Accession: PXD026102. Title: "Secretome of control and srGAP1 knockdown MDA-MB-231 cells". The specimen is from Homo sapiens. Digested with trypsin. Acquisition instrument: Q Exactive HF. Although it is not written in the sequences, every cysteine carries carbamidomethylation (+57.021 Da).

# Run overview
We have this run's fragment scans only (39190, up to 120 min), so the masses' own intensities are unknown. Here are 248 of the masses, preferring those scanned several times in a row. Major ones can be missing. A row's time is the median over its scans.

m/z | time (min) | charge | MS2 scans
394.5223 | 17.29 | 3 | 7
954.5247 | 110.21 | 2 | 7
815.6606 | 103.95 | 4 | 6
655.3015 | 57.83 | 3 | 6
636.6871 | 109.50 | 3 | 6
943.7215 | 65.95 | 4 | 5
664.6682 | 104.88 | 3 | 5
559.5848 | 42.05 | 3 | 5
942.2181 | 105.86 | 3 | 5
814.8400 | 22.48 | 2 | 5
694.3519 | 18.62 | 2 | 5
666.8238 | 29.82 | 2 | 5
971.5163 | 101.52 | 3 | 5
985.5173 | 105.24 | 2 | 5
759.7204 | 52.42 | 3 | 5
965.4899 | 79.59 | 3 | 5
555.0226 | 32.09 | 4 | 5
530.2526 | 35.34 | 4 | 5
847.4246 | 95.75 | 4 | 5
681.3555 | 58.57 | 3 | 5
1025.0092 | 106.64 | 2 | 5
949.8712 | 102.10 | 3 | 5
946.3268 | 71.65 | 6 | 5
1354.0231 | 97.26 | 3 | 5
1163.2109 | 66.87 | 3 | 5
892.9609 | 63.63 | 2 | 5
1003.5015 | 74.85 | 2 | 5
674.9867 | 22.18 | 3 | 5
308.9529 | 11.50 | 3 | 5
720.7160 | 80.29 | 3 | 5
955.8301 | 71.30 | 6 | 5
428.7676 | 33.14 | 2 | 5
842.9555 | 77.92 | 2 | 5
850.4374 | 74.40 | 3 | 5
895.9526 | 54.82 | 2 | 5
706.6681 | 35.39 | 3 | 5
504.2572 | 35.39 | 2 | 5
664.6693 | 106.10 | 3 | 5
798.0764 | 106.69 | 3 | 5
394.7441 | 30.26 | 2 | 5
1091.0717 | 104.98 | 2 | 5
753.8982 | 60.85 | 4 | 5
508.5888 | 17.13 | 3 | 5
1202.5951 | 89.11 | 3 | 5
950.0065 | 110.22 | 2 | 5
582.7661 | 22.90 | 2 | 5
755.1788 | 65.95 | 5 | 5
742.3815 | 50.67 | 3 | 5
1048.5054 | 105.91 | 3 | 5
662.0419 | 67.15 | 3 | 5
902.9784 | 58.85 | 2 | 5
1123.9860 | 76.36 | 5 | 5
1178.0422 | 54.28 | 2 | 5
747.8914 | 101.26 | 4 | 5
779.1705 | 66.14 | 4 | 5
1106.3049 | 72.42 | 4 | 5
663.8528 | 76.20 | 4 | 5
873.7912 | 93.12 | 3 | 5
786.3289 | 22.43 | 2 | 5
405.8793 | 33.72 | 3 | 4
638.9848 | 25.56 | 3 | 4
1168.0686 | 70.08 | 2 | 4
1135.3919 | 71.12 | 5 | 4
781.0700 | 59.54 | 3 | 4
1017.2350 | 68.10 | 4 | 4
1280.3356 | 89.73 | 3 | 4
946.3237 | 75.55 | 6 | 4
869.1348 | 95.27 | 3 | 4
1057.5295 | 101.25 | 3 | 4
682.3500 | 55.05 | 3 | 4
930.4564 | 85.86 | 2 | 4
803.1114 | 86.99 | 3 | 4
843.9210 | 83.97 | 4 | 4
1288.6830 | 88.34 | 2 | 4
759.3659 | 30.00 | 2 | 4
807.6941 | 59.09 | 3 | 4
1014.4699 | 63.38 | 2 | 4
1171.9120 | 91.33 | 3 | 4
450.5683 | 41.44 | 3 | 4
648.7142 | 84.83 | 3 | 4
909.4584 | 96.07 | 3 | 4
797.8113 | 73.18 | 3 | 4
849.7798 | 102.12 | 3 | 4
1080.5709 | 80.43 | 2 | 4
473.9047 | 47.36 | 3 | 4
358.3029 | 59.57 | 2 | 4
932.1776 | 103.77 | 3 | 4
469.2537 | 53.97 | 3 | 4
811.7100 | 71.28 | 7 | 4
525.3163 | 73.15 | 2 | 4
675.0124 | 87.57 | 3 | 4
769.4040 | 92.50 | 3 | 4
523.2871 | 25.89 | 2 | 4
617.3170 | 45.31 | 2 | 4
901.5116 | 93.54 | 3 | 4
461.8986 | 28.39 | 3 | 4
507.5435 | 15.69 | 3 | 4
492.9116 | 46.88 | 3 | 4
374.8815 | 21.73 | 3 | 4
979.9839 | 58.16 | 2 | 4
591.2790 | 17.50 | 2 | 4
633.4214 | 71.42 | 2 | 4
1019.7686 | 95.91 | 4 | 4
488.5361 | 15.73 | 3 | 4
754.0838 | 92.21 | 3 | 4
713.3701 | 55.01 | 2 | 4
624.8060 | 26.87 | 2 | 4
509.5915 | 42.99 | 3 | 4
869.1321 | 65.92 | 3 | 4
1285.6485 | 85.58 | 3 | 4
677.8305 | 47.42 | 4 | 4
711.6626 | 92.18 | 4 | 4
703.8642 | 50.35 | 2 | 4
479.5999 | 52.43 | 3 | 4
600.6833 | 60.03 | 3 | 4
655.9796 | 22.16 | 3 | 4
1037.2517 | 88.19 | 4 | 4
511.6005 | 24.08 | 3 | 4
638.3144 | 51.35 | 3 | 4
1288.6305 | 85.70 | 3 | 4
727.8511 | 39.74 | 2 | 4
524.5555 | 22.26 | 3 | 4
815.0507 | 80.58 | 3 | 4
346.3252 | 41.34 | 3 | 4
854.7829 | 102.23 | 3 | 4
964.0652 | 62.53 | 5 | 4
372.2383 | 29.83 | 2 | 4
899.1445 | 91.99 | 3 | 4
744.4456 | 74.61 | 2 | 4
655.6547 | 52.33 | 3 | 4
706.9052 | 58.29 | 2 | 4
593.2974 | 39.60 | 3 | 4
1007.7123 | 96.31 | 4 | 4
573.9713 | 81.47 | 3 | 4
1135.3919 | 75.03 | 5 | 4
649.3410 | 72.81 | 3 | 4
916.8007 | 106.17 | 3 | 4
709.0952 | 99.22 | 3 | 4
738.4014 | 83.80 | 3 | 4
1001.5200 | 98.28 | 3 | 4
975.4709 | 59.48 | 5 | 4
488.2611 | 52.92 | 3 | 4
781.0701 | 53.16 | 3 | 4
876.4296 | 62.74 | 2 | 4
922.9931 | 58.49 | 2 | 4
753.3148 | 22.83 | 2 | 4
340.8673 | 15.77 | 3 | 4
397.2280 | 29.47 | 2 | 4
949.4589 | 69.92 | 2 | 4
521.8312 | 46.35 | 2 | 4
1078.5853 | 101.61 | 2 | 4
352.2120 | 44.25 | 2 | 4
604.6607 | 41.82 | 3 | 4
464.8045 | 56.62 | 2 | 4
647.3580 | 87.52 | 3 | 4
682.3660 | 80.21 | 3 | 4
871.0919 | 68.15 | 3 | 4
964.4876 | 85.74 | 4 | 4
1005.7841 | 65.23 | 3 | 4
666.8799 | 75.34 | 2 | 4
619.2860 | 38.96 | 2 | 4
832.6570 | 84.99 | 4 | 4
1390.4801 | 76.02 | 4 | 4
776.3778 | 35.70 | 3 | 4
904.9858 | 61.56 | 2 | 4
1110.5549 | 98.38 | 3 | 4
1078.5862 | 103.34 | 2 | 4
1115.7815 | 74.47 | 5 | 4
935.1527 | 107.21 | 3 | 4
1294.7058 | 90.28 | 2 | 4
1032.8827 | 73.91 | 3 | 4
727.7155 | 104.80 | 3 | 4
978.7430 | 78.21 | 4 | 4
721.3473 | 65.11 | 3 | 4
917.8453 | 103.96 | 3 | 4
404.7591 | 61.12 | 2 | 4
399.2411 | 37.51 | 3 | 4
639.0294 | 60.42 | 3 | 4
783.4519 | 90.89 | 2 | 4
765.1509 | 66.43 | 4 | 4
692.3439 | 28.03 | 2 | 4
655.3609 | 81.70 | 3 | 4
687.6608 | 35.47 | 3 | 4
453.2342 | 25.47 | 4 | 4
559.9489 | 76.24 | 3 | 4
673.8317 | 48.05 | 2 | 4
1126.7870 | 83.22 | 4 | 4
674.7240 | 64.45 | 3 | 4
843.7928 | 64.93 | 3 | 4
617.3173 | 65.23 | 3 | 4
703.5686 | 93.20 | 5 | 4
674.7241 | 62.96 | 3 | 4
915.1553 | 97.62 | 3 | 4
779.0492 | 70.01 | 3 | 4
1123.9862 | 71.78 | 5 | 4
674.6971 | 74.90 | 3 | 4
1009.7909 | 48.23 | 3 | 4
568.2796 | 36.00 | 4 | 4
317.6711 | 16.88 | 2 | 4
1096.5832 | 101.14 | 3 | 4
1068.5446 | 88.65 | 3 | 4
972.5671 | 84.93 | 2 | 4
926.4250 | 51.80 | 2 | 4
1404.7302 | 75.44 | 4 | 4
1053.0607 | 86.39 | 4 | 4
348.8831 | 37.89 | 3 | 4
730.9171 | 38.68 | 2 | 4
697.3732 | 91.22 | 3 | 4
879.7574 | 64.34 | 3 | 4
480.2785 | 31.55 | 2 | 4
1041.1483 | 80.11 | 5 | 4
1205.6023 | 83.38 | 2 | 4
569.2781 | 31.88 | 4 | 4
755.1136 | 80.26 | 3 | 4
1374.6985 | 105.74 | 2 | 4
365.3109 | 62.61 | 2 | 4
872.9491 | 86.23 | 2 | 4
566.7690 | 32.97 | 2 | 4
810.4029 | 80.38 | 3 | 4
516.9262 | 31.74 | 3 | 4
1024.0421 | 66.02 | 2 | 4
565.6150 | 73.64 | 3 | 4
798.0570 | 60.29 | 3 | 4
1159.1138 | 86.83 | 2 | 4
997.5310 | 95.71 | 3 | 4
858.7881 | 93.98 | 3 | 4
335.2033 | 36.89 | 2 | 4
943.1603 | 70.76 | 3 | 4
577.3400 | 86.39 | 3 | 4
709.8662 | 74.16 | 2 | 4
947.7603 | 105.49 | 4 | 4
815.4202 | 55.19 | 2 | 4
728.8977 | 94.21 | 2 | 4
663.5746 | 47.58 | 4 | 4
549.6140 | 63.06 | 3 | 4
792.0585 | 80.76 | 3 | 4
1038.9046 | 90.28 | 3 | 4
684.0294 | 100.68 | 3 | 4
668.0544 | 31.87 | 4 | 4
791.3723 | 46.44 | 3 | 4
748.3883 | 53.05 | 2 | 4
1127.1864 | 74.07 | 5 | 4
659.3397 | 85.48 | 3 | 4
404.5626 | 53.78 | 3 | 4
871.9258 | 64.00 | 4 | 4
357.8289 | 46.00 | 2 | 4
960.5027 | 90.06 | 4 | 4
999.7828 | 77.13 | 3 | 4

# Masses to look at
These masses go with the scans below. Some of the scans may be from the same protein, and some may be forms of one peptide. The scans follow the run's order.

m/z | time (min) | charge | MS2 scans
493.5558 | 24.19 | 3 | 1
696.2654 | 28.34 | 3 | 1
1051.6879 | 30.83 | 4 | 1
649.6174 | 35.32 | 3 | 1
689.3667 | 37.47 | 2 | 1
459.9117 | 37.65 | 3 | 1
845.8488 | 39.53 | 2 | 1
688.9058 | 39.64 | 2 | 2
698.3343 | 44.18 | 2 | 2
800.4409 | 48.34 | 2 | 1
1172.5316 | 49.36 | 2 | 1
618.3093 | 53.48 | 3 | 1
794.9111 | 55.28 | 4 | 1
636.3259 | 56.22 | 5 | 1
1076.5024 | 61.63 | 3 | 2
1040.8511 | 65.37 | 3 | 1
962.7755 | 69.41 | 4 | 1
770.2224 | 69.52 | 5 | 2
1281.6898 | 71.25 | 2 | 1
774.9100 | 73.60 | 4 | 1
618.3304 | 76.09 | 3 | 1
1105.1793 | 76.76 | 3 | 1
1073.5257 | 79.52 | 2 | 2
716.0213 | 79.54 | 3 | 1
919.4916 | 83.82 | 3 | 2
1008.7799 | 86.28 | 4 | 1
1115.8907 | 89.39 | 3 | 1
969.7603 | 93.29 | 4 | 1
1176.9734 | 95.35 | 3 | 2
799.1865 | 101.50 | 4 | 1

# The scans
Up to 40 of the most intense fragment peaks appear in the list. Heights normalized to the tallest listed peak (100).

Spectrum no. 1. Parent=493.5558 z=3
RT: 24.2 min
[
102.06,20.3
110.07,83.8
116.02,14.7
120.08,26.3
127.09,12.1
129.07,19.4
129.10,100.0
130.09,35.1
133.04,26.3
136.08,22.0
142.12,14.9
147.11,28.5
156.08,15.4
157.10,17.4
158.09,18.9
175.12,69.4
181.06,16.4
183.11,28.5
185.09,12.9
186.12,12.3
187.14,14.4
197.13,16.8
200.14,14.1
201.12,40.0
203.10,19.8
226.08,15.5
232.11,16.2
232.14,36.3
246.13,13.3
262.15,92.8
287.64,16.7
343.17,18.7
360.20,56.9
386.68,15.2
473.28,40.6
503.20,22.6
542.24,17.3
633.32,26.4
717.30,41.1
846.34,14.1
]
Fragment matches: 175.12 [y1 +R], 232.14 [y2 +G], 360.20 [y3 +Q], 473.28 [y4 +L], 633.32 [y5 +C], 503.20 [b4], 717.30 [b6 +VD], 846.34 [b7 +E], 158.09 [y1-NH3], 343.17 [y3-NH3], 102.06 [imm E], 133.04 [imm C(cam)]
Ranked matches:
  ACRDVDECLQGR [0.99]

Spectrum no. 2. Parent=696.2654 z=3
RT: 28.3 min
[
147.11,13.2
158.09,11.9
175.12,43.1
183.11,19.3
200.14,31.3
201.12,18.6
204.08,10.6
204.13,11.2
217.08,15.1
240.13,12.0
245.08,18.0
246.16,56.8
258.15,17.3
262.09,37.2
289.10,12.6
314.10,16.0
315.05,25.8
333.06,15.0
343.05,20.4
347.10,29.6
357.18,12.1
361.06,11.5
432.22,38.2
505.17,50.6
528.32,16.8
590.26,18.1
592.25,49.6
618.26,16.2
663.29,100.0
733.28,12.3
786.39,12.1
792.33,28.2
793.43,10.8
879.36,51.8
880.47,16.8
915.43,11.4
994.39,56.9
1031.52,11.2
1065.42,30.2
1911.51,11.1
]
Fragment matches: 175.12 [y1 +R], 246.16 [y2 +A], 432.22 [y4 +GE], 592.25 [y5 +C], 663.29 [y6 +A], 792.33 [y7 +E], 879.36 [y8 +S], 994.39 [y9 +D], 1065.42 [y10 +A], 262.09 [b2 +TC], 505.17 [b4 +QD], 618.26 [b5 +I], 733.28 [b6 +D], 158.09 [y1-NH3], 590.26 [a5], 217.08 [int. SE], 245.08 [int. DE], 289.10 [int. CQ], 347.10 [int. CAD], 357.18 [int. QDI]
Ranked matches:
  TCQDIDECADSEACGEAR [0.99]

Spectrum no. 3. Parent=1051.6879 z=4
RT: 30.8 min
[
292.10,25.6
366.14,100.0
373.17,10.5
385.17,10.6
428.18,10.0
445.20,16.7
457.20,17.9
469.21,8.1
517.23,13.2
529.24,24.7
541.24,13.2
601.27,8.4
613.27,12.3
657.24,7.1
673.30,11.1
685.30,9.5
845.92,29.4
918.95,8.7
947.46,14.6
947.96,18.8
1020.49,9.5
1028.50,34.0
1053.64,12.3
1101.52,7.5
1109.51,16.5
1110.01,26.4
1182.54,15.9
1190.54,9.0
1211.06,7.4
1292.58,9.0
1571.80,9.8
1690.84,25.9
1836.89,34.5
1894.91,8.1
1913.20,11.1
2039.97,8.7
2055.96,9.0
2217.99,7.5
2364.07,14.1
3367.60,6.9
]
Fragment matches: no assignments
Ranked matches: no confident match

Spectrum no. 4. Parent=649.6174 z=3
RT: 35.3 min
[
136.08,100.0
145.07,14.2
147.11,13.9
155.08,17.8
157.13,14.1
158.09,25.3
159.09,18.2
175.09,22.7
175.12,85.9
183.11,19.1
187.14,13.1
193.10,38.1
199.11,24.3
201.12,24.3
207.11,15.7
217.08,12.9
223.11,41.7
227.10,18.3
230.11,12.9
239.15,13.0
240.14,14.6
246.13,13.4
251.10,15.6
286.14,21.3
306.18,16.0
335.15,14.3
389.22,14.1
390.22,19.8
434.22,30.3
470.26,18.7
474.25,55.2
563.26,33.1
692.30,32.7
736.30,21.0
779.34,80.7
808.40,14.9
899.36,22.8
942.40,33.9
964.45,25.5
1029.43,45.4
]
Fragment matches: 175.12 [y1 +R], 335.15 [y2 +C], 434.22 [y3 +V], 563.26 [y4 +E], 692.30 [y5 +E], 779.34 [y6 +S], 942.40 [y7 +Y], 1029.43 [y8 +S], 158.09 [y1-NH3], 239.15 [b2-H2O], 240.14 [b2-NH3], 155.08 [int. PG], 199.11 [int. EP-CO], 217.08 [int. SE], 223.11 [int. SY-CO], 227.10 [int. EP], 251.10 [int. SY], 136.08 [imm Y]
Ranked matches:
  QKACEPGFSYSEEVCR [0.99]

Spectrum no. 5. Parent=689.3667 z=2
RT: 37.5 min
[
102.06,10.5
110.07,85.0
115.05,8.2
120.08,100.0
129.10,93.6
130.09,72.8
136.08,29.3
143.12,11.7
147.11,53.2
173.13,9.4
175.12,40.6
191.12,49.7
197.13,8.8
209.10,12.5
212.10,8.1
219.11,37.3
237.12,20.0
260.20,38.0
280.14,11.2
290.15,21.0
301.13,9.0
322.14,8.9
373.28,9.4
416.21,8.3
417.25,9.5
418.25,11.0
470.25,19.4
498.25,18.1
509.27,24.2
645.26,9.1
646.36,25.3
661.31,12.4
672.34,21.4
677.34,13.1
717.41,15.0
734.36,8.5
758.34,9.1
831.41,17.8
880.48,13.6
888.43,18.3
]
Fragment matches: 147.11 [y1 +K], 260.20 [y2 +L], 373.28 [y3 +I], 717.41 [y6 +NTE], 880.48 [y7 +Y], 509.27 [y8++ +H], 219.11 [b2 +FA], 290.15 [b3 +A], 498.25 [b5 +AH], 661.31 [b6 +Y], 129.10 [y1-H2O], 130.09 [y1-NH3], 191.12 [a2], 470.25 [a5], 209.10 [int. AH], 280.14 [int. AAH], 301.13 [int. HY], 102.06 [imm E], 110.07 [imm H], 120.08 [imm F], 136.08 [imm Y]
Ranked matches:
  FAAAHYNTEILK [0.99]

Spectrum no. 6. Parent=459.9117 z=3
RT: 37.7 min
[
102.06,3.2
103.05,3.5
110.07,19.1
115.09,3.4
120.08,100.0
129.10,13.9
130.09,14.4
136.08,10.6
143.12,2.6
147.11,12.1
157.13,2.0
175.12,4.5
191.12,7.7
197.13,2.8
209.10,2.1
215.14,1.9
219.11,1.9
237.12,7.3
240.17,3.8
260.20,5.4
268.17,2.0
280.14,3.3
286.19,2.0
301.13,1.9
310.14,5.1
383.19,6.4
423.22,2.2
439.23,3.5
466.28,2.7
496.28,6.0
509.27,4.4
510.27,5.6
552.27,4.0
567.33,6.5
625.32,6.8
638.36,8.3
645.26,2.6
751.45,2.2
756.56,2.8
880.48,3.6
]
Same neutral mass as scan 5, at another charge and at about the same time. Shared peaks include that scan's b2, y1, y2, y7 and y8++.
Fragment matches: 147.11 [y1 +K], 260.20 [y2 +L], 880.48 [y7], 509.27 [y8++ +H], 219.11 [b2 +FA], 129.10 [y1-H2O], 130.09 [y1-NH3], 191.12 [a2], 209.10 [int. AH], 280.14 [int. AAH], 301.13 [int. HY], 102.06 [imm E], 110.07 [imm H], 120.08 [imm F], 136.08 [imm Y]
Ranked matches:
  FAAAHYNTEILK [0.90]

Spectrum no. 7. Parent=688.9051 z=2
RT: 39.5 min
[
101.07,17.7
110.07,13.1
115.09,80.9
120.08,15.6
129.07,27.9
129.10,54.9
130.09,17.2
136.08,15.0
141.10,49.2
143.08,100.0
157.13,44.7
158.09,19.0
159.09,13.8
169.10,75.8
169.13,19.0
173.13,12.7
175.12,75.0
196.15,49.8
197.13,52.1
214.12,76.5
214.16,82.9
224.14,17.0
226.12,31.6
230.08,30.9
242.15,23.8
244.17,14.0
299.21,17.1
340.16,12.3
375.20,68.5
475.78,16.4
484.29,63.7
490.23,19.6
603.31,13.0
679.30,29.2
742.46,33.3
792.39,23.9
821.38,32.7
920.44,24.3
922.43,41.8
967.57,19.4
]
Fragment matches: 175.12 [y1 +R], 742.46 [y7], 967.57 [y9 +PQ], 484.29 [y9++], 242.15 [b2 +QI], 158.09 [y1-NH3], 475.78 [y9-NH3++], 224.14 [b2-H2O], 101.07 [a1], 214.16 [a2]
Ranked matches:
  QIPAPQGAVLVQR [0.90]

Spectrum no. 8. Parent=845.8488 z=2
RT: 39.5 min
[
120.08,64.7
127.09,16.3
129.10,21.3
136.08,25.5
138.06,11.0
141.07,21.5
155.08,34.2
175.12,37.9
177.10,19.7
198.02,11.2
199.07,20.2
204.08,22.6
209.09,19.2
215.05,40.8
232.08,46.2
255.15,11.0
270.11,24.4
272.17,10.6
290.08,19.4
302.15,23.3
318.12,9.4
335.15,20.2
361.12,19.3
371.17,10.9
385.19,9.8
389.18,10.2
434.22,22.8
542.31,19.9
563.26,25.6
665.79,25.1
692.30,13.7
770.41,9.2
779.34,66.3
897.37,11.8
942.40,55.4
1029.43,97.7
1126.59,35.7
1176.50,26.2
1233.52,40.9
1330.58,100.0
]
Relative to scan 4, the neutral mass is about 256.15 Da lighter. The peaks in common include that scan's y1, y2, y3, y4, y5, y6, y7 and y8.
Fragment matches: 175.12 [y1 +R], 335.15 [y2 +C], 434.22 [y3 +V], 563.26 [y4 +E], 692.30 [y5 +E], 779.34 [y6 +S], 942.40 [y7 +Y], 1029.43 [y8 +S], 1176.50 [y9 +F], 1233.52 [y10 +G], 1330.58 [y11 +P], 665.79 [y11++], 232.08 [b2 +AC], 361.12 [b3 +E], 318.12 [y2-NH3], 204.08 [a2], 127.09 [int. PG-CO], 155.08 [int. PG], 290.08 [int. CE], 302.15 [int. PGF], 389.18 [int. PGFS], 120.08 [imm F], 136.08 [imm Y]
Ranked matches:
  ACEPGFSYSEEVCR [0.99]

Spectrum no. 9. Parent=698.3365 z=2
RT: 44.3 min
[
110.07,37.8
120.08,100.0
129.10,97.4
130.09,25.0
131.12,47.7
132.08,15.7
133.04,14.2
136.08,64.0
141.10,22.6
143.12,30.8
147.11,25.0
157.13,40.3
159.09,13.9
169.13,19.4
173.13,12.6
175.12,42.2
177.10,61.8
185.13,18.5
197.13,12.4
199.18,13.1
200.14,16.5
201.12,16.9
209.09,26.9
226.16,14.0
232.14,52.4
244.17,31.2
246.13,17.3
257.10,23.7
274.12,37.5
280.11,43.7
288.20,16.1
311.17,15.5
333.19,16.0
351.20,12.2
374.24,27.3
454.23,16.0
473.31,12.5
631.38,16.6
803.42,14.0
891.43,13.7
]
Fragment matches: 147.11 [y1 +K], 374.24 [y3 +NL], 473.31 [y4 +V], 631.38 [y6 +GT], 803.42 [y8 +GD], 274.12 [b2 +IC], 129.10 [y1-H2O], 130.09 [y1-NH3], 246.13 [a2], 120.08 [imm F], 133.04 [imm C(cam)]
Ranked matches:
  ICFGDGDGTVNLK [0.99]

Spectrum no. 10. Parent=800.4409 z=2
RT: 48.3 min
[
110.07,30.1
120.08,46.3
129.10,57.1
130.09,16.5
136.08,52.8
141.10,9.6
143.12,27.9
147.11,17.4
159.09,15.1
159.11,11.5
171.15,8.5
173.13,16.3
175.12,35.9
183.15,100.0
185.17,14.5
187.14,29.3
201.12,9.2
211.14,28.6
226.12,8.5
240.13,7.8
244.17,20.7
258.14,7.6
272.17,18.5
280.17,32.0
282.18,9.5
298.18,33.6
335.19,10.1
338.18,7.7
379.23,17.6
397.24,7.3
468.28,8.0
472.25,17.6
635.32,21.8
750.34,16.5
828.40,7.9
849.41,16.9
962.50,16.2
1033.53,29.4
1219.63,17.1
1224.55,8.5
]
Fragment matches: 147.11 [y1 +K], 335.19 [y3 +ST], 472.25 [y4 +H], 635.32 [y5 +Y], 750.34 [y6 +D], 849.41 [y7 +V], 962.50 [y8 +L], 1033.53 [y9 +A], 1219.63 [y11 +SV], 468.28 [b5], 129.10 [y1-H2O], 130.09 [y1-NH3], 143.12 [a2], 240.13 [int. SVA-H2O], 258.14 [int. SVA], 280.17 [int. PLS-H2O], 298.18 [int. PLS], 397.24 [int. VPLS], 110.07 [imm H], 136.08 [imm Y]
Ranked matches:
  AVPLSVALVDYHSTK [0.99]

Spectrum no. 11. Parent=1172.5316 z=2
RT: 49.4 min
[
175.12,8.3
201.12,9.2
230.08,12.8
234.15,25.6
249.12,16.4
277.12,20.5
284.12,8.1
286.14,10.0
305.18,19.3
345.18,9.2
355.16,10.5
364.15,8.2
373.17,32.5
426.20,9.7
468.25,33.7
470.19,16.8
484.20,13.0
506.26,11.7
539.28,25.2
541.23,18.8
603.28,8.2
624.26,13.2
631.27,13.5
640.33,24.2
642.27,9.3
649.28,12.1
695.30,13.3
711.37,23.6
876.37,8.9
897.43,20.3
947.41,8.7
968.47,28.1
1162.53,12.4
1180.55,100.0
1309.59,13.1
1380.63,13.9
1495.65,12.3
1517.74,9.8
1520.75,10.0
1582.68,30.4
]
Fragment matches: 234.15 [y2 +SK], 305.18 [y3 +A], 468.25 [y4 +Y], 539.28 [y5 +A], 640.33 [y6 +T], 711.37 [y7 +A], 897.43 [y9 +GE], 968.47 [y10 +A], 1180.55 [y12 +PD], 1309.59 [y13 +E], 1380.63 [y14 +A], 1495.65 [y15 +D], 1582.68 [y16 +S], 277.12 [b2 +FE], 364.15 [b3 +S], 649.28 [b6 +GLD], 1162.53 [y12-H2O], 631.27 [b6-H2O], 249.12 [a2], 201.12 [int. LS], 284.12 [int. PDA], 286.14 [int. GLD], 373.17 [int. SGLD], 470.19 [int. PDAGE], 541.23 [int. PDAGEA]
Ranked matches:
  FESGLDLSDAEPDAGEATAYASK [0.99]

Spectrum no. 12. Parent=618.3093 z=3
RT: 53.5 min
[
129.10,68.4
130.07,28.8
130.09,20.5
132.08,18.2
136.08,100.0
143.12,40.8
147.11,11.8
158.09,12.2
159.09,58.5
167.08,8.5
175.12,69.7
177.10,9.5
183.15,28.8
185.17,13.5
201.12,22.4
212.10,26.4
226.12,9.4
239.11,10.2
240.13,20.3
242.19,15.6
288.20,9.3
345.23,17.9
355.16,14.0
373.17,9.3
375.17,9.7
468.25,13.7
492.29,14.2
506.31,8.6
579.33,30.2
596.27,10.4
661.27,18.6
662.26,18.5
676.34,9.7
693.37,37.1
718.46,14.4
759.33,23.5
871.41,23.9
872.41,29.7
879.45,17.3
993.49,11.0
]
Fragment matches: 175.12 [y1 +R], 288.20 [y2 +L], 345.23 [y3 +G], 492.29 [y4 +F], 579.33 [y5 +S], 693.37 [y6 +N], 879.45 [y7 +W], 993.49 [y8 +N], 373.17 [b3 +EKD], 158.09 [y1-NH3], 676.34 [y6-NH3], 240.13 [b2-H2O], 355.16 [b3-H2O], 468.25 [b4-H2O], 212.10 [int. PN], 375.17 [int. PNY], 136.08 [imm Y], 159.09 [imm W]
Ranked matches:
  EKDLPNYNWNSFGLR [0.99]

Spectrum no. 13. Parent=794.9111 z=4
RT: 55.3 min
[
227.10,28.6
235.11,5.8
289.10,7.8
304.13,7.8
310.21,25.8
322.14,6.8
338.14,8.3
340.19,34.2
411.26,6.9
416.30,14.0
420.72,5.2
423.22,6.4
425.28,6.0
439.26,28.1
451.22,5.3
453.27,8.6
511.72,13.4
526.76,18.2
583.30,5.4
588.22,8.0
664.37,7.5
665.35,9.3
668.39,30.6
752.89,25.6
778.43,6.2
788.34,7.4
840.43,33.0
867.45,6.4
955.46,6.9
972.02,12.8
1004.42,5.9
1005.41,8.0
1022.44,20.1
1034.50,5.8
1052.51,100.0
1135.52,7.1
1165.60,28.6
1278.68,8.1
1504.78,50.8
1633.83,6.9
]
Fragment matches: 416.30 [y3 +LKR], 668.39 [y5 +HD], 840.43 [y7 +GD], 420.72 [y7++], 955.46 [y8 +D], 1052.51 [y9 +P], 526.76 [y9++], 1165.60 [y10 +L], 583.30 [y10++], 1278.68 [y11 +I], 1504.78 [y13 +PE], 752.89 [y13++], 1633.83 [y14 +E], 972.02 [y17++ +PIV], 235.11 [b2 +YA], 322.14 [b3 +S], 1022.44 [b9], 1135.52 [b10 +I], 1034.50 [y9-H2O], 304.13 [b3-H2O], 1004.42 [b9-H2O], 1005.41 [b9-NH3], 227.10 [int. EP], 289.10 [int. CQ], 310.21 [int. IVP], 340.19 [int. PEI], 439.26 [int. PIVE], 453.27 [int. PEIL], 665.35 [int. PIVEPE]
Ranked matches:
  YASICQQNGIVPIVEPEILPDGDHDLKR [0.99]

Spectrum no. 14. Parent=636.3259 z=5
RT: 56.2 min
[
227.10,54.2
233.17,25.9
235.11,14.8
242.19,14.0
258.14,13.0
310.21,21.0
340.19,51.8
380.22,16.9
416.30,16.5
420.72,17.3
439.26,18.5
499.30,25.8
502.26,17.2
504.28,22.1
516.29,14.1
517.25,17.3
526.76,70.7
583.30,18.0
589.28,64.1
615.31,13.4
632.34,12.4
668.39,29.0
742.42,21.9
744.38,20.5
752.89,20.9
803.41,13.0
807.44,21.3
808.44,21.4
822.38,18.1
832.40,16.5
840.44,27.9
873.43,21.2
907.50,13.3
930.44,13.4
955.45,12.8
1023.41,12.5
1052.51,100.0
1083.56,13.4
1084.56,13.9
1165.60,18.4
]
Against scan 13, this peptide measures about 0.98 Da heavier. Recurring here: that scan's y7, y7++, y8, y9, y9++, y10, y10++ and y13++. Shifted by that mass: that scan's b9 to 1023.41.
Fragment matches: 416.30 [y3 +LKR], 668.39 [y5 +HD], 840.44 [y7 +GD], 420.72 [y7++], 955.45 [y8 +D], 1052.51 [y9 +P], 526.76 [y9++], 1165.60 [y10 +L], 583.30 [y10++], 752.89 [y13++ +PEI], 502.26 [y13+++], 235.11 [b2 +YA], 1023.41 [b9], 744.38 [y13-NH3++], 227.10 [int. EP], 242.19 [int. LK], 310.21 [int. IVP], 340.19 [int. PEI], 439.26 [int. PIVE]
Ranked matches:
  YASICQQN[Deamidated]GIVPIVEPEILPDGDHDLKR [0.85]

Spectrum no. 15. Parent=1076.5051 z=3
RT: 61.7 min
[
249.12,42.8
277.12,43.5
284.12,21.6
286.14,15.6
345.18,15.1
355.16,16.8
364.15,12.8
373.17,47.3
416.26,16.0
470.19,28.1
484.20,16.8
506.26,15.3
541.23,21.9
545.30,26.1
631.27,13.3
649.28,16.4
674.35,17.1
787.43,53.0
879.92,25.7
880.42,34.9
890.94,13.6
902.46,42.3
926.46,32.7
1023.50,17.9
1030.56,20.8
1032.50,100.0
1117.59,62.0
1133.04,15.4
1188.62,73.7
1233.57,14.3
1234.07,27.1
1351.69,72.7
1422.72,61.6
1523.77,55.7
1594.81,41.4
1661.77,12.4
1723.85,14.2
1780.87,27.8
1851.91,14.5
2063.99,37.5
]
Relative to scan 11, this peptide measures about 883.44 Da heavier. Shared peaks include scan 11's b2, b3 and b6. Moved by the same mass: scan 11's y2 to 1117.59 (y9 here), y3 to 1188.62 (y10 here), y4 to 1351.69 (y11 here), y5 to 1422.72 (y12 here), y6 to 1523.77 (y13 here).
Fragment matches: 416.26 [y3 +QLR], 545.30 [y4 +E], 674.35 [y5 +E], 787.43 [y6 +L], 902.46 [y7 +D], 1030.56 [y8 +K], 1117.59 [y9 +S], 1188.62 [y10 +A], 1351.69 [y11 +Y], 1422.72 [y12 +A], 1523.77 [y13 +T], 1594.81 [y14 +A], 1723.85 [y15 +E], 1780.87 [y16 +G], 890.94 [y16++], 1851.91 [y17 +A], 926.46 [y17++], 2063.99 [y19 +PD], 1032.50 [y19++], 1233.57 [y23++], 277.12 [b2 +FE], 364.15 [b3 +S], 649.28 [b6 +GLD], 1023.50 [y19-H2O++], 631.27 [b6-H2O], 249.12 [a2], 284.12 [int. PDA], 286.14 [int. GLD], 373.17 [int. SGLD], 470.19 [int. PDAGE], 541.23 [int. PDAGEA], 1234.07 [y23++ iso1]
Ranked matches:
  FESGLDLSDAEPDAGEATAYASKDLEEQLR [0.99]

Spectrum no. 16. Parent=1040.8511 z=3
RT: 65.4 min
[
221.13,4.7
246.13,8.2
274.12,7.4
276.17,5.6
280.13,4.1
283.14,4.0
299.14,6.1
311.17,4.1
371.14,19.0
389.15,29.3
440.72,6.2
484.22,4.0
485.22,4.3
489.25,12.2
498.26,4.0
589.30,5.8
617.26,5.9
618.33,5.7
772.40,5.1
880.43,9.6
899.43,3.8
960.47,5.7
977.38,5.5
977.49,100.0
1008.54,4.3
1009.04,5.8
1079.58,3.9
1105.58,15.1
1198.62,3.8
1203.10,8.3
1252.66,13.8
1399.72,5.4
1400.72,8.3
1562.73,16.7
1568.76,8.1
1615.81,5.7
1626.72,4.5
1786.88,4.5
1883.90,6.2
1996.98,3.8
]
Fragment matches: 880.43 [y7], 440.72 [y7++], 977.49 [y8 +P], 489.25 [y8++], 1105.58 [y9 +K], 1252.66 [y10 +F], 1399.72 [y11 +F], 1615.81 [y13 +N[Deamidated]T], 1203.10 [y21++], 389.15 [b3 +EVC], 617.26 [b5 +ID], 960.47 [y8-NH3], 371.14 [b3-H2O], 484.22 [b4-H2O], 246.13 [int. CI-CO], 274.12 [int. CI], 276.17 [int. FK], 1400.72 [y11 iso1]
Ranked matches:
  EVCIDVGKEFGVATN[Deamidated]TFFKPPCVSVYR [0.65]
  EVCIDVGKEFGVATNTFFKPPCVSVYR selected as M+1 [0.15]
The extra dalton could be deamidation or an isotope peak.

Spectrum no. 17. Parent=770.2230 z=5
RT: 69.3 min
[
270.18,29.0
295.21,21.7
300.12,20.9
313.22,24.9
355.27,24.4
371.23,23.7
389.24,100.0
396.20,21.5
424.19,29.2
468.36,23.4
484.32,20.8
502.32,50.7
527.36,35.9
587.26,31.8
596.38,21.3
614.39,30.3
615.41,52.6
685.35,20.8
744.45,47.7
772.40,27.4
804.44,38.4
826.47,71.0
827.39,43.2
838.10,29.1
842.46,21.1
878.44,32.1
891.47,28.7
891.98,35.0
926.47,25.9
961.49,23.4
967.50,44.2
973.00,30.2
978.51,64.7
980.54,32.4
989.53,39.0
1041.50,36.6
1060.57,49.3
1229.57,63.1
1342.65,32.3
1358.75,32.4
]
Fragment matches: 389.24 [y3 +KLE], 502.32 [y4 +L], 615.41 [y5 +L], 744.45 [y6 +E], 313.22 [b3 +AKL], 527.36 [b5 +TI], 614.39 [b6 +S], 826.47 [b8 +PD], 989.53 [b9 +Y], 1060.57 [b10 +A], 371.23 [y3-H2O], 484.32 [y4-H2O], 295.21 [b3-H2O], 596.38 [b6-H2O], 300.12 [int. SPD], 355.27 [int. LLK], 468.36 [int. LLKL]
Ranked matches:
  AKLTISPDYAYGATGHPGIIPPHATLVFDVELLKLE [0.90]

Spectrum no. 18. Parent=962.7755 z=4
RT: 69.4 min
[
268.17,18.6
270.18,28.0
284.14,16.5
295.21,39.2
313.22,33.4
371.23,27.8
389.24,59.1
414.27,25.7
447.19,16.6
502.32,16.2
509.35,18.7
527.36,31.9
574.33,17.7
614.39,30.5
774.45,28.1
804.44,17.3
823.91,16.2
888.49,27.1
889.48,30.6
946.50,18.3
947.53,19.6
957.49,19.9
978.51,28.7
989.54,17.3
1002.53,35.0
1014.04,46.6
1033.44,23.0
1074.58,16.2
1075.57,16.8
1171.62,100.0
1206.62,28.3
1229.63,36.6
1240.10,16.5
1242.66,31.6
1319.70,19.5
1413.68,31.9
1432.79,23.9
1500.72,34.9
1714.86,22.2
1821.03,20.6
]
Fragment matches: 389.24 [y3 +KLE], 502.32 [y4 +L], 1821.03 [y16], 313.22 [b3 +AKL], 414.27 [b4 +T], 527.36 [b5 +I], 614.39 [b6 +S], 989.54 [b9 +PDY], 823.91 [b16++], 957.49 [b19++ +PGI], 1014.04 [b20++ +I], 371.23 [y3-H2O], 295.21 [b3-H2O], 509.35 [b5-H2O], 268.17 [int. PGI], 447.19 [int. PDYA]
Ranked matches:
  AKLTISPDYAYGATGHPGIIPPHATLVFDVELLKLE selected as M+1 [0.90]

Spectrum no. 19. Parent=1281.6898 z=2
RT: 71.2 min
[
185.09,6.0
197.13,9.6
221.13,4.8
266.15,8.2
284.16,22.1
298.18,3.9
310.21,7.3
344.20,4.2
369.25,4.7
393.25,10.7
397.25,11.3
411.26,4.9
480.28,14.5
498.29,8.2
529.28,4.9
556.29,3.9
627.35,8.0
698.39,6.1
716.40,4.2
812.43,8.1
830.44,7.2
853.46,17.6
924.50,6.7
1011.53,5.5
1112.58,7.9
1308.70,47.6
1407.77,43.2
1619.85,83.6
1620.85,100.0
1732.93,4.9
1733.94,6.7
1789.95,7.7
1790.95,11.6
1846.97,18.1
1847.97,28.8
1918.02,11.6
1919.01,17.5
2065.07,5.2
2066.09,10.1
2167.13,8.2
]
Fragment matches: 556.29 [y4], 853.46 [y7 +PVT], 924.50 [y8 +A], 1011.53 [y9 +S], 1112.58 [y10 +T], 1308.70 [y12 +PV], 1407.77 [y13 +V], 1619.85 [y15 +PD], 1732.93 [y16 +L], 1789.95 [y17 +G], 1846.97 [y18 +G], 1918.02 [y19 +A], 2065.07 [y20 +F], 185.09 [b2 +SP], 284.16 [b3 +V], 397.25 [b4 +L], 498.29 [b5 +T], 716.40 [b7 +FA], 830.44 [b9 +GG], 266.15 [b3-H2O], 480.28 [b5-H2O], 627.35 [b6-H2O], 698.39 [b7-H2O], 812.43 [b9-H2O], 369.25 [a4], 197.13 [int. PV], 298.18 [int. PVT], 310.21 [int. PVL], 411.26 [int. PVLT], 1620.85 [y15 iso1], 1733.94 [y16 iso1], 1790.95 [y17 iso1], 1847.97 [y18 iso1], 1919.01 [y19 iso1], 2066.09 [y20 iso1]
Ranked matches:
  SPVLTFAGGLPDVPVTSAPVTAFYR [0.99]

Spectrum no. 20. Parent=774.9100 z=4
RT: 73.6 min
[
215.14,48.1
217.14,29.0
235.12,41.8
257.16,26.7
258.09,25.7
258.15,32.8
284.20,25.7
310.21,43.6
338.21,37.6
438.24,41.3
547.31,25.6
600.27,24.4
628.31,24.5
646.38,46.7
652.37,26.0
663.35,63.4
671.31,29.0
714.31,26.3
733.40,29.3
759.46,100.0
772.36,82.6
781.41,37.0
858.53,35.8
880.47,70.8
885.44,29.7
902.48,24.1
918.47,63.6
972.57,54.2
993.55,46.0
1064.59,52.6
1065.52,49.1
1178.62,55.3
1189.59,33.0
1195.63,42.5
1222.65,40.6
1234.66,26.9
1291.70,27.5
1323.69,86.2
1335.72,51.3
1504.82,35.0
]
Fragment matches: 438.24 [y3 +YQK], 652.37 [y5 +TL], 781.41 [y6 +E], 918.47 [y7 +H], 1065.52 [y8 +F], 1178.62 [y9 +L], 1291.70 [y10 +I], 1504.82 [y13 +GGV], 1323.69 [y23++], 338.21 [b3 +[Gln->pyro-Glu]-QLL], 1222.65 [b11], 257.16 [y2-H2O], 258.15 [y2-NH3], 880.47 [y15-H2O++], 310.21 [a3]
Ranked matches:
  [Gln->pyro-Glu]-QLLLTADDRVNPCIGGVILFHETLYQK [0.90]
Likely co-fragmented peptide: LTTDFNVIVEALSK/2 at m/z 775.43, with 215.14 [b2], 547.31 [y5], 646.38 [y6], 759.46 [y7], 858.53 [y8], 972.57 [y9], 1234.66 [y11], 1335.72 [y12]

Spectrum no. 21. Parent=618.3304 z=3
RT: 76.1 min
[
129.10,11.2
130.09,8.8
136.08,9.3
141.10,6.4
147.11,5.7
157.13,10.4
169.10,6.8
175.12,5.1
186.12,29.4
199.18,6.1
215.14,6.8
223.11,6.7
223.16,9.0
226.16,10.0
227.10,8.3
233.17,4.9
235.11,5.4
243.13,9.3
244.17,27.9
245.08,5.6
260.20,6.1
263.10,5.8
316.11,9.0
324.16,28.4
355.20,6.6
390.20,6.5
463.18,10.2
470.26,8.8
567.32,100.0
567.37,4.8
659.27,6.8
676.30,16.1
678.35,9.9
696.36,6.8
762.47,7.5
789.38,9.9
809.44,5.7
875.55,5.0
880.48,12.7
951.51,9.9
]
Fragment matches: 147.11 [y1 +K], 244.17 [y2 +P], 470.26 [y4 +PE], 567.32 [y5 +P], 696.36 [y6 +E], 809.44 [y7 +L], 880.48 [y8 +A], 951.51 [y9 +A], 676.30 [b6], 789.38 [b7 +I], 129.10 [y1-H2O], 130.09 [y1-NH3], 226.16 [y2-H2O], 355.20 [y3-H2O], 678.35 [y6-H2O], 659.27 [b6-NH3], 186.12 [a2], 215.14 [int. LE-CO], 227.10 [int. EP], 235.11 [int. FD-CO], 243.13 [int. LE], 245.08 [int. DE], 263.10 [int. FD], 316.11 [int. DEA], 324.16 [int. EPP], 463.18 [int. FDEA]
Ranked matches:
  NVFDEAILAALEPPEPK [0.99]

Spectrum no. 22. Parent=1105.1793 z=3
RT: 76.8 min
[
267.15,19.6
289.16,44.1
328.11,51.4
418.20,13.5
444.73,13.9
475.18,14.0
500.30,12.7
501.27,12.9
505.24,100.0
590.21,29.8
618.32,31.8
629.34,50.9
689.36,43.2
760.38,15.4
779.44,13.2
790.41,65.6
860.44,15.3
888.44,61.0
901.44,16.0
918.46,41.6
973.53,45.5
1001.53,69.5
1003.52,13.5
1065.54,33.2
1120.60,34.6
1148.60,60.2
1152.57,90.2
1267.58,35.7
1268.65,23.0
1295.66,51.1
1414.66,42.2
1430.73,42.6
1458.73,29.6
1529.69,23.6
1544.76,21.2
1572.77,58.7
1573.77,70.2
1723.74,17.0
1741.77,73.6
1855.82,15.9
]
Fragment matches: 289.16 [y2 +NR], 418.20 [y3 +E], 505.24 [y4 +S], 618.32 [y5 +I], 689.36 [y6 +A], 790.41 [y7 +T], 918.46 [y8 +Q], 1065.54 [y9 +F], 1152.57 [y10 +S], 1414.66 [y12 +FD], 1529.69 [y13 +D], 1741.77 [y15 +PD], 1855.82 [y16 +N], 500.30 [b4], 629.34 [b5 +E], 760.38 [b6 +M], 888.44 [b7 +Q], 444.73 [b7++], 1001.53 [b8 +I], 501.27 [b8++], 1148.60 [b9 +F], 1295.66 [b10 +F], 1458.73 [b11 +Y], 1572.77 [b12 +N], 901.44 [y8-NH3], 860.44 [a7], 973.53 [a8], 1120.60 [a9], 1430.73 [a11], 328.11 [int. PDD], 475.18 [int. PDDF], 590.21 [int. PDDFD], 1573.77 [b12 iso1]
Ranked matches:
  RFPVEMQIFFYNPDDFDSFQTAISENR [0.99]

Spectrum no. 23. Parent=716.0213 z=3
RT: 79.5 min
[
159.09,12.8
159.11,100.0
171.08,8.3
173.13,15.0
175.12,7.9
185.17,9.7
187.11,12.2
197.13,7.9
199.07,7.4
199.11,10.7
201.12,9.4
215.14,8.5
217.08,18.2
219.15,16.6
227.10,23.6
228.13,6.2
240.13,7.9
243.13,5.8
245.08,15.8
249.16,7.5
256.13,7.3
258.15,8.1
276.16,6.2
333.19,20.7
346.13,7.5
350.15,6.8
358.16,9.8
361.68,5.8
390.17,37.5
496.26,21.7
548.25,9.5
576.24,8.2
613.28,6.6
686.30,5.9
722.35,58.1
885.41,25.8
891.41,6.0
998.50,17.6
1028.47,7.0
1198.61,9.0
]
Fragment matches: 333.19 [y2 +WK], 496.26 [y3 +Y], 722.35 [y5 +PE], 361.68 [y5++], 885.41 [y6 +Y], 998.50 [y7 +L], 1198.61 [y9 +TV], 187.11 [b2 +SV], 256.13 [b3-H2O], 686.30 [b7-H2O], 159.11 [a2], 173.13 [int. TV-CO], 199.11 [int. PE-CO], 201.12 [int. TV], 215.14 [int. EL-CO], 217.08 [int. DE-CO], 227.10 [int. PE], 243.13 [int. EL], 245.08 [int. DE], 350.15 [int. YW], 358.16 [int. DEL], 390.17 [int. YPE], 576.24 [int. PEYW], 159.09 [imm W]
Ranked matches:
  SVSSVDELMTVLYPEYWK [0.90]

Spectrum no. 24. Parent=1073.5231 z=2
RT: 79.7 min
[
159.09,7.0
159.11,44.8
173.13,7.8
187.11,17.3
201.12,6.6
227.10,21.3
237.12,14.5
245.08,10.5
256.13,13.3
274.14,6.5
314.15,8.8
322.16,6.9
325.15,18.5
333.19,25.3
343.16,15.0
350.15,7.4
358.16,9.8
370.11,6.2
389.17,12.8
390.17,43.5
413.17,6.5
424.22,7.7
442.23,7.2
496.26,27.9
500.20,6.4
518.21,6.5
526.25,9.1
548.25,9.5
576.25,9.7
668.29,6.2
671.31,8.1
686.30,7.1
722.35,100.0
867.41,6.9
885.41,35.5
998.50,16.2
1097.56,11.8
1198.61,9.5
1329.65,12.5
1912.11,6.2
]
The same neutral mass as scan 23, in a different charge state and at about the same time. Recurring here: that scan's b2, y2, y3, y5, y6, y7 and y9.
Fragment matches: 333.19 [y2 +WK], 496.26 [y3 +Y], 722.35 [y5 +PE], 885.41 [y6 +Y], 998.50 [y7 +L], 1097.56 [y8 +V], 1198.61 [y9 +T], 1329.65 [y10 +M], 187.11 [b2 +SV], 274.14 [b3 +S], 867.41 [y6-H2O], 256.13 [b3-H2O], 343.16 [b4-H2O], 442.23 [b5-H2O], 686.30 [b7-H2O], 159.11 [a2], 173.13 [int. TV-CO], 201.12 [int. TV], 227.10 [int. PE], 245.08 [int. DE], 322.16 [int. YW-CO], 350.15 [int. YW], 358.16 [int. DEL], 389.17 [int. SSVD], 390.17 [int. YPE], 576.25 [int. PEYW], 159.09 [imm W]
Ranked matches:
  SVSSVDELMTVLYPEYWK [0.99]

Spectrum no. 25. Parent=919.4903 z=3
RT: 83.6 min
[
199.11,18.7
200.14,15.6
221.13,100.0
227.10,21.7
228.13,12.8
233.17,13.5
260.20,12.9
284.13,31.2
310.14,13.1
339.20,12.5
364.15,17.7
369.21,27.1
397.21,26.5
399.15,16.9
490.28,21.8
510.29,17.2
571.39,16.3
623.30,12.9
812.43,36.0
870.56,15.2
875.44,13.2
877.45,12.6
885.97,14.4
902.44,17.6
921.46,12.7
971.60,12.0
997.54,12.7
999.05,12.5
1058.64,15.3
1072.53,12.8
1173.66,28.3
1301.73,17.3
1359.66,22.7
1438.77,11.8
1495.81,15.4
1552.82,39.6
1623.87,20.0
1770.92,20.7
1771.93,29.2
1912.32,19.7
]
Fragment matches: 571.39 [y5], 870.56 [y7 +WI], 971.60 [y8 +T], 1058.64 [y9 +S], 1173.66 [y10 +D], 1301.73 [y11 +Q], 1438.77 [y12 +H], 1495.81 [y13 +G], 1552.82 [y14 +G], 1623.87 [y15 +A], 812.43 [y15++], 1770.92 [y16 +F], 885.97 [y16++], 999.05 [y18++ +LL], 364.15 [b3 +TFD], 877.45 [y16-NH3++], 221.13 [a2], 199.11 [int. PE-CO], 227.10 [int. PE], 284.13 [int. PEG], 397.21 [int. PEGI], 399.15 [int. DPEG], 510.29 [int. PEGIL], 1771.93 [y16 iso1]
Ranked matches:
  TFDPEGILLFAGGHQDSTWIVLALR [0.99]

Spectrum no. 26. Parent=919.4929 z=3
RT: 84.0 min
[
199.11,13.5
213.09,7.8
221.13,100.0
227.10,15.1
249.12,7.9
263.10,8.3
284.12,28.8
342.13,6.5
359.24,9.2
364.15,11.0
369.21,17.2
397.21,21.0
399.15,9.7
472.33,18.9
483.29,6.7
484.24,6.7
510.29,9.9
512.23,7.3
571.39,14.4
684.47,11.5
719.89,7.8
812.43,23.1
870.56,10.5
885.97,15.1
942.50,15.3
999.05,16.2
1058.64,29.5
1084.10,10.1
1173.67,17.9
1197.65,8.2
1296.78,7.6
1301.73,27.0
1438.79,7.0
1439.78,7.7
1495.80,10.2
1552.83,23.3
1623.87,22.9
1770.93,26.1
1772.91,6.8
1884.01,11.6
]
Same precursor as scan 25 and at about the same time. Shared peaks include scan 25's y12, y13, y14, y15, y15++, y16, y16++ and y18++.
Fragment matches: 359.24 [y3 +ALR], 472.33 [y4 +L], 571.39 [y5 +V], 684.47 [y6 +I], 870.56 [y7 +W], 1058.64 [y9 +ST], 1173.67 [y10 +D], 1301.73 [y11 +Q], 1438.79 [y12 +H], 719.89 [y12++], 1495.80 [y13 +G], 1552.83 [y14 +G], 1623.87 [y15 +A], 812.43 [y15++], 1770.93 [y16 +F], 885.97 [y16++], 1884.01 [y17 +L], 942.50 [y17++], 999.05 [y18++ +L], 1084.10 [y20++ +GI], 249.12 [b2 +TF], 364.15 [b3 +D], 221.13 [a2], 199.11 [int. PE-CO], 213.09 [int. DP], 227.10 [int. PE], 263.10 [int. FD], 284.12 [int. PEG], 342.13 [int. DPE], 397.21 [int. PEGI], 399.15 [int. DPEG], 510.29 [int. PEGIL]
Ranked matches:
  TFDPEGILLFAGGHQDSTWIVLALR [0.99]

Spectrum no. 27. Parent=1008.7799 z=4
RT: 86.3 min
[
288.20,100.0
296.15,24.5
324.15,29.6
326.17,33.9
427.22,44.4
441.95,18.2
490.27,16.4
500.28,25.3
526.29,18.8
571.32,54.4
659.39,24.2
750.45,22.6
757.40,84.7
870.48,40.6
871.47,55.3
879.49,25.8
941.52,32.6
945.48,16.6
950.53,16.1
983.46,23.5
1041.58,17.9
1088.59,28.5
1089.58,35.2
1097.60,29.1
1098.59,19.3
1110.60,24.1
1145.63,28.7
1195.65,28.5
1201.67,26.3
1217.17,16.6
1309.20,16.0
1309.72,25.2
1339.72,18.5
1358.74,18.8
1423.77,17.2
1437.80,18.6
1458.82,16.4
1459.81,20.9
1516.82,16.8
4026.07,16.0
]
Fragment matches: 288.20 [y2 +LR], 500.28 [y4 +PD], 571.32 [y5 +A], 757.40 [y6 +W], 870.48 [y7 +L], 941.52 [y8 +A], 1088.59 [y9 +F], 1201.67 [y10 +L], 1458.82 [y13 +TGV], 1041.58 [y19++], 1145.63 [y21++ +AH], 1358.74 [y25++], 427.22 [b4], 526.29 [b5 +V], 983.46 [b10-H2O], 326.17 [int. PLD], 1089.58 [y9 iso1], 1459.81 [y13 iso1]
Ranked matches:
  TPLDVGTESTWEVEVVAHIRPAADTGVLFALWAPDLR [0.90]

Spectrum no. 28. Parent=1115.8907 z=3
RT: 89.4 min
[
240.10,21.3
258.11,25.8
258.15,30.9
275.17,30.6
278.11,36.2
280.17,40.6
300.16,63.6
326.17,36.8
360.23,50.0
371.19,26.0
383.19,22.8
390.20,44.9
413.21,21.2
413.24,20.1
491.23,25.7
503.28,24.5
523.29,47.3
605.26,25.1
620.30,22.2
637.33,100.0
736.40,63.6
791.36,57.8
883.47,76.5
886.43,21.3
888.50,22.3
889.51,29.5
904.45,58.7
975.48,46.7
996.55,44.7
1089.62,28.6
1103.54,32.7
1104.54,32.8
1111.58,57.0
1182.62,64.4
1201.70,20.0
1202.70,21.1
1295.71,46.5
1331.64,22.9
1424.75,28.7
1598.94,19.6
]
Fragment matches: 360.23 [y3 +NVK], 523.29 [y4 +Y], 637.33 [y5 +N], 736.40 [y6 +V], 883.47 [y7 +F], 996.55 [y8 +L], 1111.58 [y9 +D], 1182.62 [y10 +A], 1295.71 [y11 +L], 1424.75 [y12 +E], 605.26 [b5], 791.36 [b7 +SV], 904.45 [b8 +L], 975.48 [b9 +A], 1103.54 [b10 +Q], 620.30 [y5-NH3], 886.43 [b8-H2O], 240.10 [int. QE-H2O], 258.11 [int. QE], 278.11 [int. NY], 300.16 [int. LAD], 371.19 [int. QEL], 413.24 [int. LADL], 491.23 [int. VNYN], 1104.54 [b10 iso1]
Ranked matches:
  KSEMESVLAQLDNYGQQELADLFVNYNVK [0.99]

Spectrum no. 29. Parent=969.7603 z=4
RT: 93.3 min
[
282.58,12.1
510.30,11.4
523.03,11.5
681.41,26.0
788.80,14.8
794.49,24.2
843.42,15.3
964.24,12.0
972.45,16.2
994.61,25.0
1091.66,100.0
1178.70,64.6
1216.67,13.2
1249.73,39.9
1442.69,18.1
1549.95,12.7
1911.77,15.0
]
Fragment matches: 681.41 [y5], 794.49 [y6 +L], 994.61 [y8 +SL], 1091.66 [y9 +P], 1178.70 [y10 +S], 1249.73 [y11 +A], 1442.69 [b12]
Ranked matches:
  AIIEEYLHLNDMKEAVQCVQELASPSLLFIFVR [0.60]

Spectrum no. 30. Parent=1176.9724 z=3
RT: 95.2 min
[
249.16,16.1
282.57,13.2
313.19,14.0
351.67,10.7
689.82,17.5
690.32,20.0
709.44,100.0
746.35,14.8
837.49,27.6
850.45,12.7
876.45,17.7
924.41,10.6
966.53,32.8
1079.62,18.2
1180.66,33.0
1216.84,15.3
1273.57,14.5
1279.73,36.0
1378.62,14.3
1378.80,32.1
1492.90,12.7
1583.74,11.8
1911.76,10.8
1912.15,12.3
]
Fragment matches: 709.44 [y6], 837.49 [y7 +Q], 966.53 [y8 +E], 1079.62 [y9 +L], 1180.66 [y10 +T], 1279.73 [y11 +V], 1378.80 [y12 +V], 1378.62 [b11], 689.82 [b11++], 746.35 [b12++ +L], 249.16 [a2], 313.19 [int. LQA], 690.32 [b11++ iso1]
Ranked matches:
  YLCDEQKELQALYALQALVVTLEQPPNLLR [0.90]

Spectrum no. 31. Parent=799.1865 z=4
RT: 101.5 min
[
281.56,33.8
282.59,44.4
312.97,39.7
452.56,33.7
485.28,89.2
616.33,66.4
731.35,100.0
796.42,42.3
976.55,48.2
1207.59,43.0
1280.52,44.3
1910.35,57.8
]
Fragment matches: 485.28 [y4], 616.33 [y5 +M], 731.35 [y6 +D], 976.55 [b10]
Ranked matches:
  GAALATLIHQVLEAPGVYVFGELLDMPNVR [0.60]

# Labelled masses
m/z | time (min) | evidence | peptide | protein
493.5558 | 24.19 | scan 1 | ACRDVDECLQGR | GAS6
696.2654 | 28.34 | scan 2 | TCQDIDECADSEACGEAR | GAS6
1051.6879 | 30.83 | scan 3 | unassigned | -
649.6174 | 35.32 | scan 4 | QKACEPGFSYSEEVCR | VEGFC
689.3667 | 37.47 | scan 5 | FAAAHYNTEILK | VEGFC
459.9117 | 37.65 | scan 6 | FAAAHYNTEILK | VEGFC
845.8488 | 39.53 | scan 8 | ACEPGFSYSEEVCR | VEGFC
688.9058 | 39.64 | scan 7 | QIPAPQGAVLVQR | KISS1
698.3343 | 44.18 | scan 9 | ICFGDGDGTVNLK | PLA2G15
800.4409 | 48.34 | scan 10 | AVPLSVALVDYHSTK | GAS6
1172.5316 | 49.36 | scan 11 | FESGLDLSDAEPDAGEATAYASK | VEGFC
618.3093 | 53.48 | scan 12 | EKDLPNYNWNSFGLR | KISS1
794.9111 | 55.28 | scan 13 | YASICQQNGIVPIVEPEILPDGDHDLKR | ALDOA (or a close relative)
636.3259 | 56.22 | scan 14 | YASICQQN[Deamidated]GIVPIVEPEILPDGDHDLKR | ALDOA (or a close relative)
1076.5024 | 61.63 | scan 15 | FESGLDLSDAEPDAGEATAYASKDLEEQLR | VEGFC
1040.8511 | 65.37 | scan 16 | EVCIDVGKEFGVATN[Deamidated]TFFKPPCVSVYR (uncertain) | VEGFC, if the peptide is right
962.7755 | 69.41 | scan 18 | AKLTISPDYAYGATGHPGIIPPHATLVFDVELLKLE selected as M+1 | FKBP1A (or a close relative)
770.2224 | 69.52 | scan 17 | AKLTISPDYAYGATGHPGIIPPHATLVFDVELLKLE | FKBP1A (or a close relative)
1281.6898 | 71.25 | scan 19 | SPVLTFAGGLPDVPVTSAPVTAFYR | GAS6
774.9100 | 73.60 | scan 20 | [Gln->pyro-Glu]-QLLLTADDRVNPCIGGVILFHETLYQK | ALDOA
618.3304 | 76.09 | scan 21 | NVFDEAILAALEPPEPK | CDC42
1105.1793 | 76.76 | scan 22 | RFPVEMQIFFYNPDDFDSFQTAISENR | PTPRG
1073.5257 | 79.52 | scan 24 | SVSSVDELMTVLYPEYWK | VEGFC
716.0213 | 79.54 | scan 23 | SVSSVDELMTVLYPEYWK | VEGFC
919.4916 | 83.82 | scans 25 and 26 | TFDPEGILLFAGGHQDSTWIVLALR | GAS6
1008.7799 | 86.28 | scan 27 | TPLDVGTESTWEVEVVAHIRPAADTGVLFALWAPDLR | GAS6
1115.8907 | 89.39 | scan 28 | KSEMESVLAQLDNYGQQELADLFVNYNVK | GARS1
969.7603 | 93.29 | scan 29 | AIIEEYLHLNDMKEAVQCVQELASPSLLFIFVR (uncertain) | EIF4G1, if the peptide is right
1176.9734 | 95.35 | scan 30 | YLCDEQKELQALYALQALVVTLEQPPNLLR | EIF4G1
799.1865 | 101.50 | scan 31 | GAALATLIHQVLEAPGVYVFGELLDMPNVR (uncertain) | COPS7A, if the peptide is right

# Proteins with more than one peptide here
- Scans 1, 2, 10, 19, 25, 26 and 27: 6 peptides of Growth arrest-specific protein 6 (GAS6, Q14393). These scans cover residues 194-211, 235-246, 327-351, 495-546 and 617-641 of its 678 residues.
- Scans 4, 5, 6, 8, 11, 15, 23 and 24: 6 peptides of Vascular endothelial growth factor C (VEGFC, P49767). These scans cover residues 32-79, 109-120 and 392-407 of its 419 residues. Scan 16 may belong here too.
- Scans 7 and 12: 2 peptides of Metastasis-suppressor KiSS-1 (KISS1, Q15726). These scans cover residues 93-120 of its 138 residues.
- Scans 13, 14 and 20: 2 peptides of Fructose-bisphosphate aldolase A (ALDOA, P04075). These scans cover residues 61-87 and 174-201 of its 364 residues. 1 of the peptides could also come from a close relative.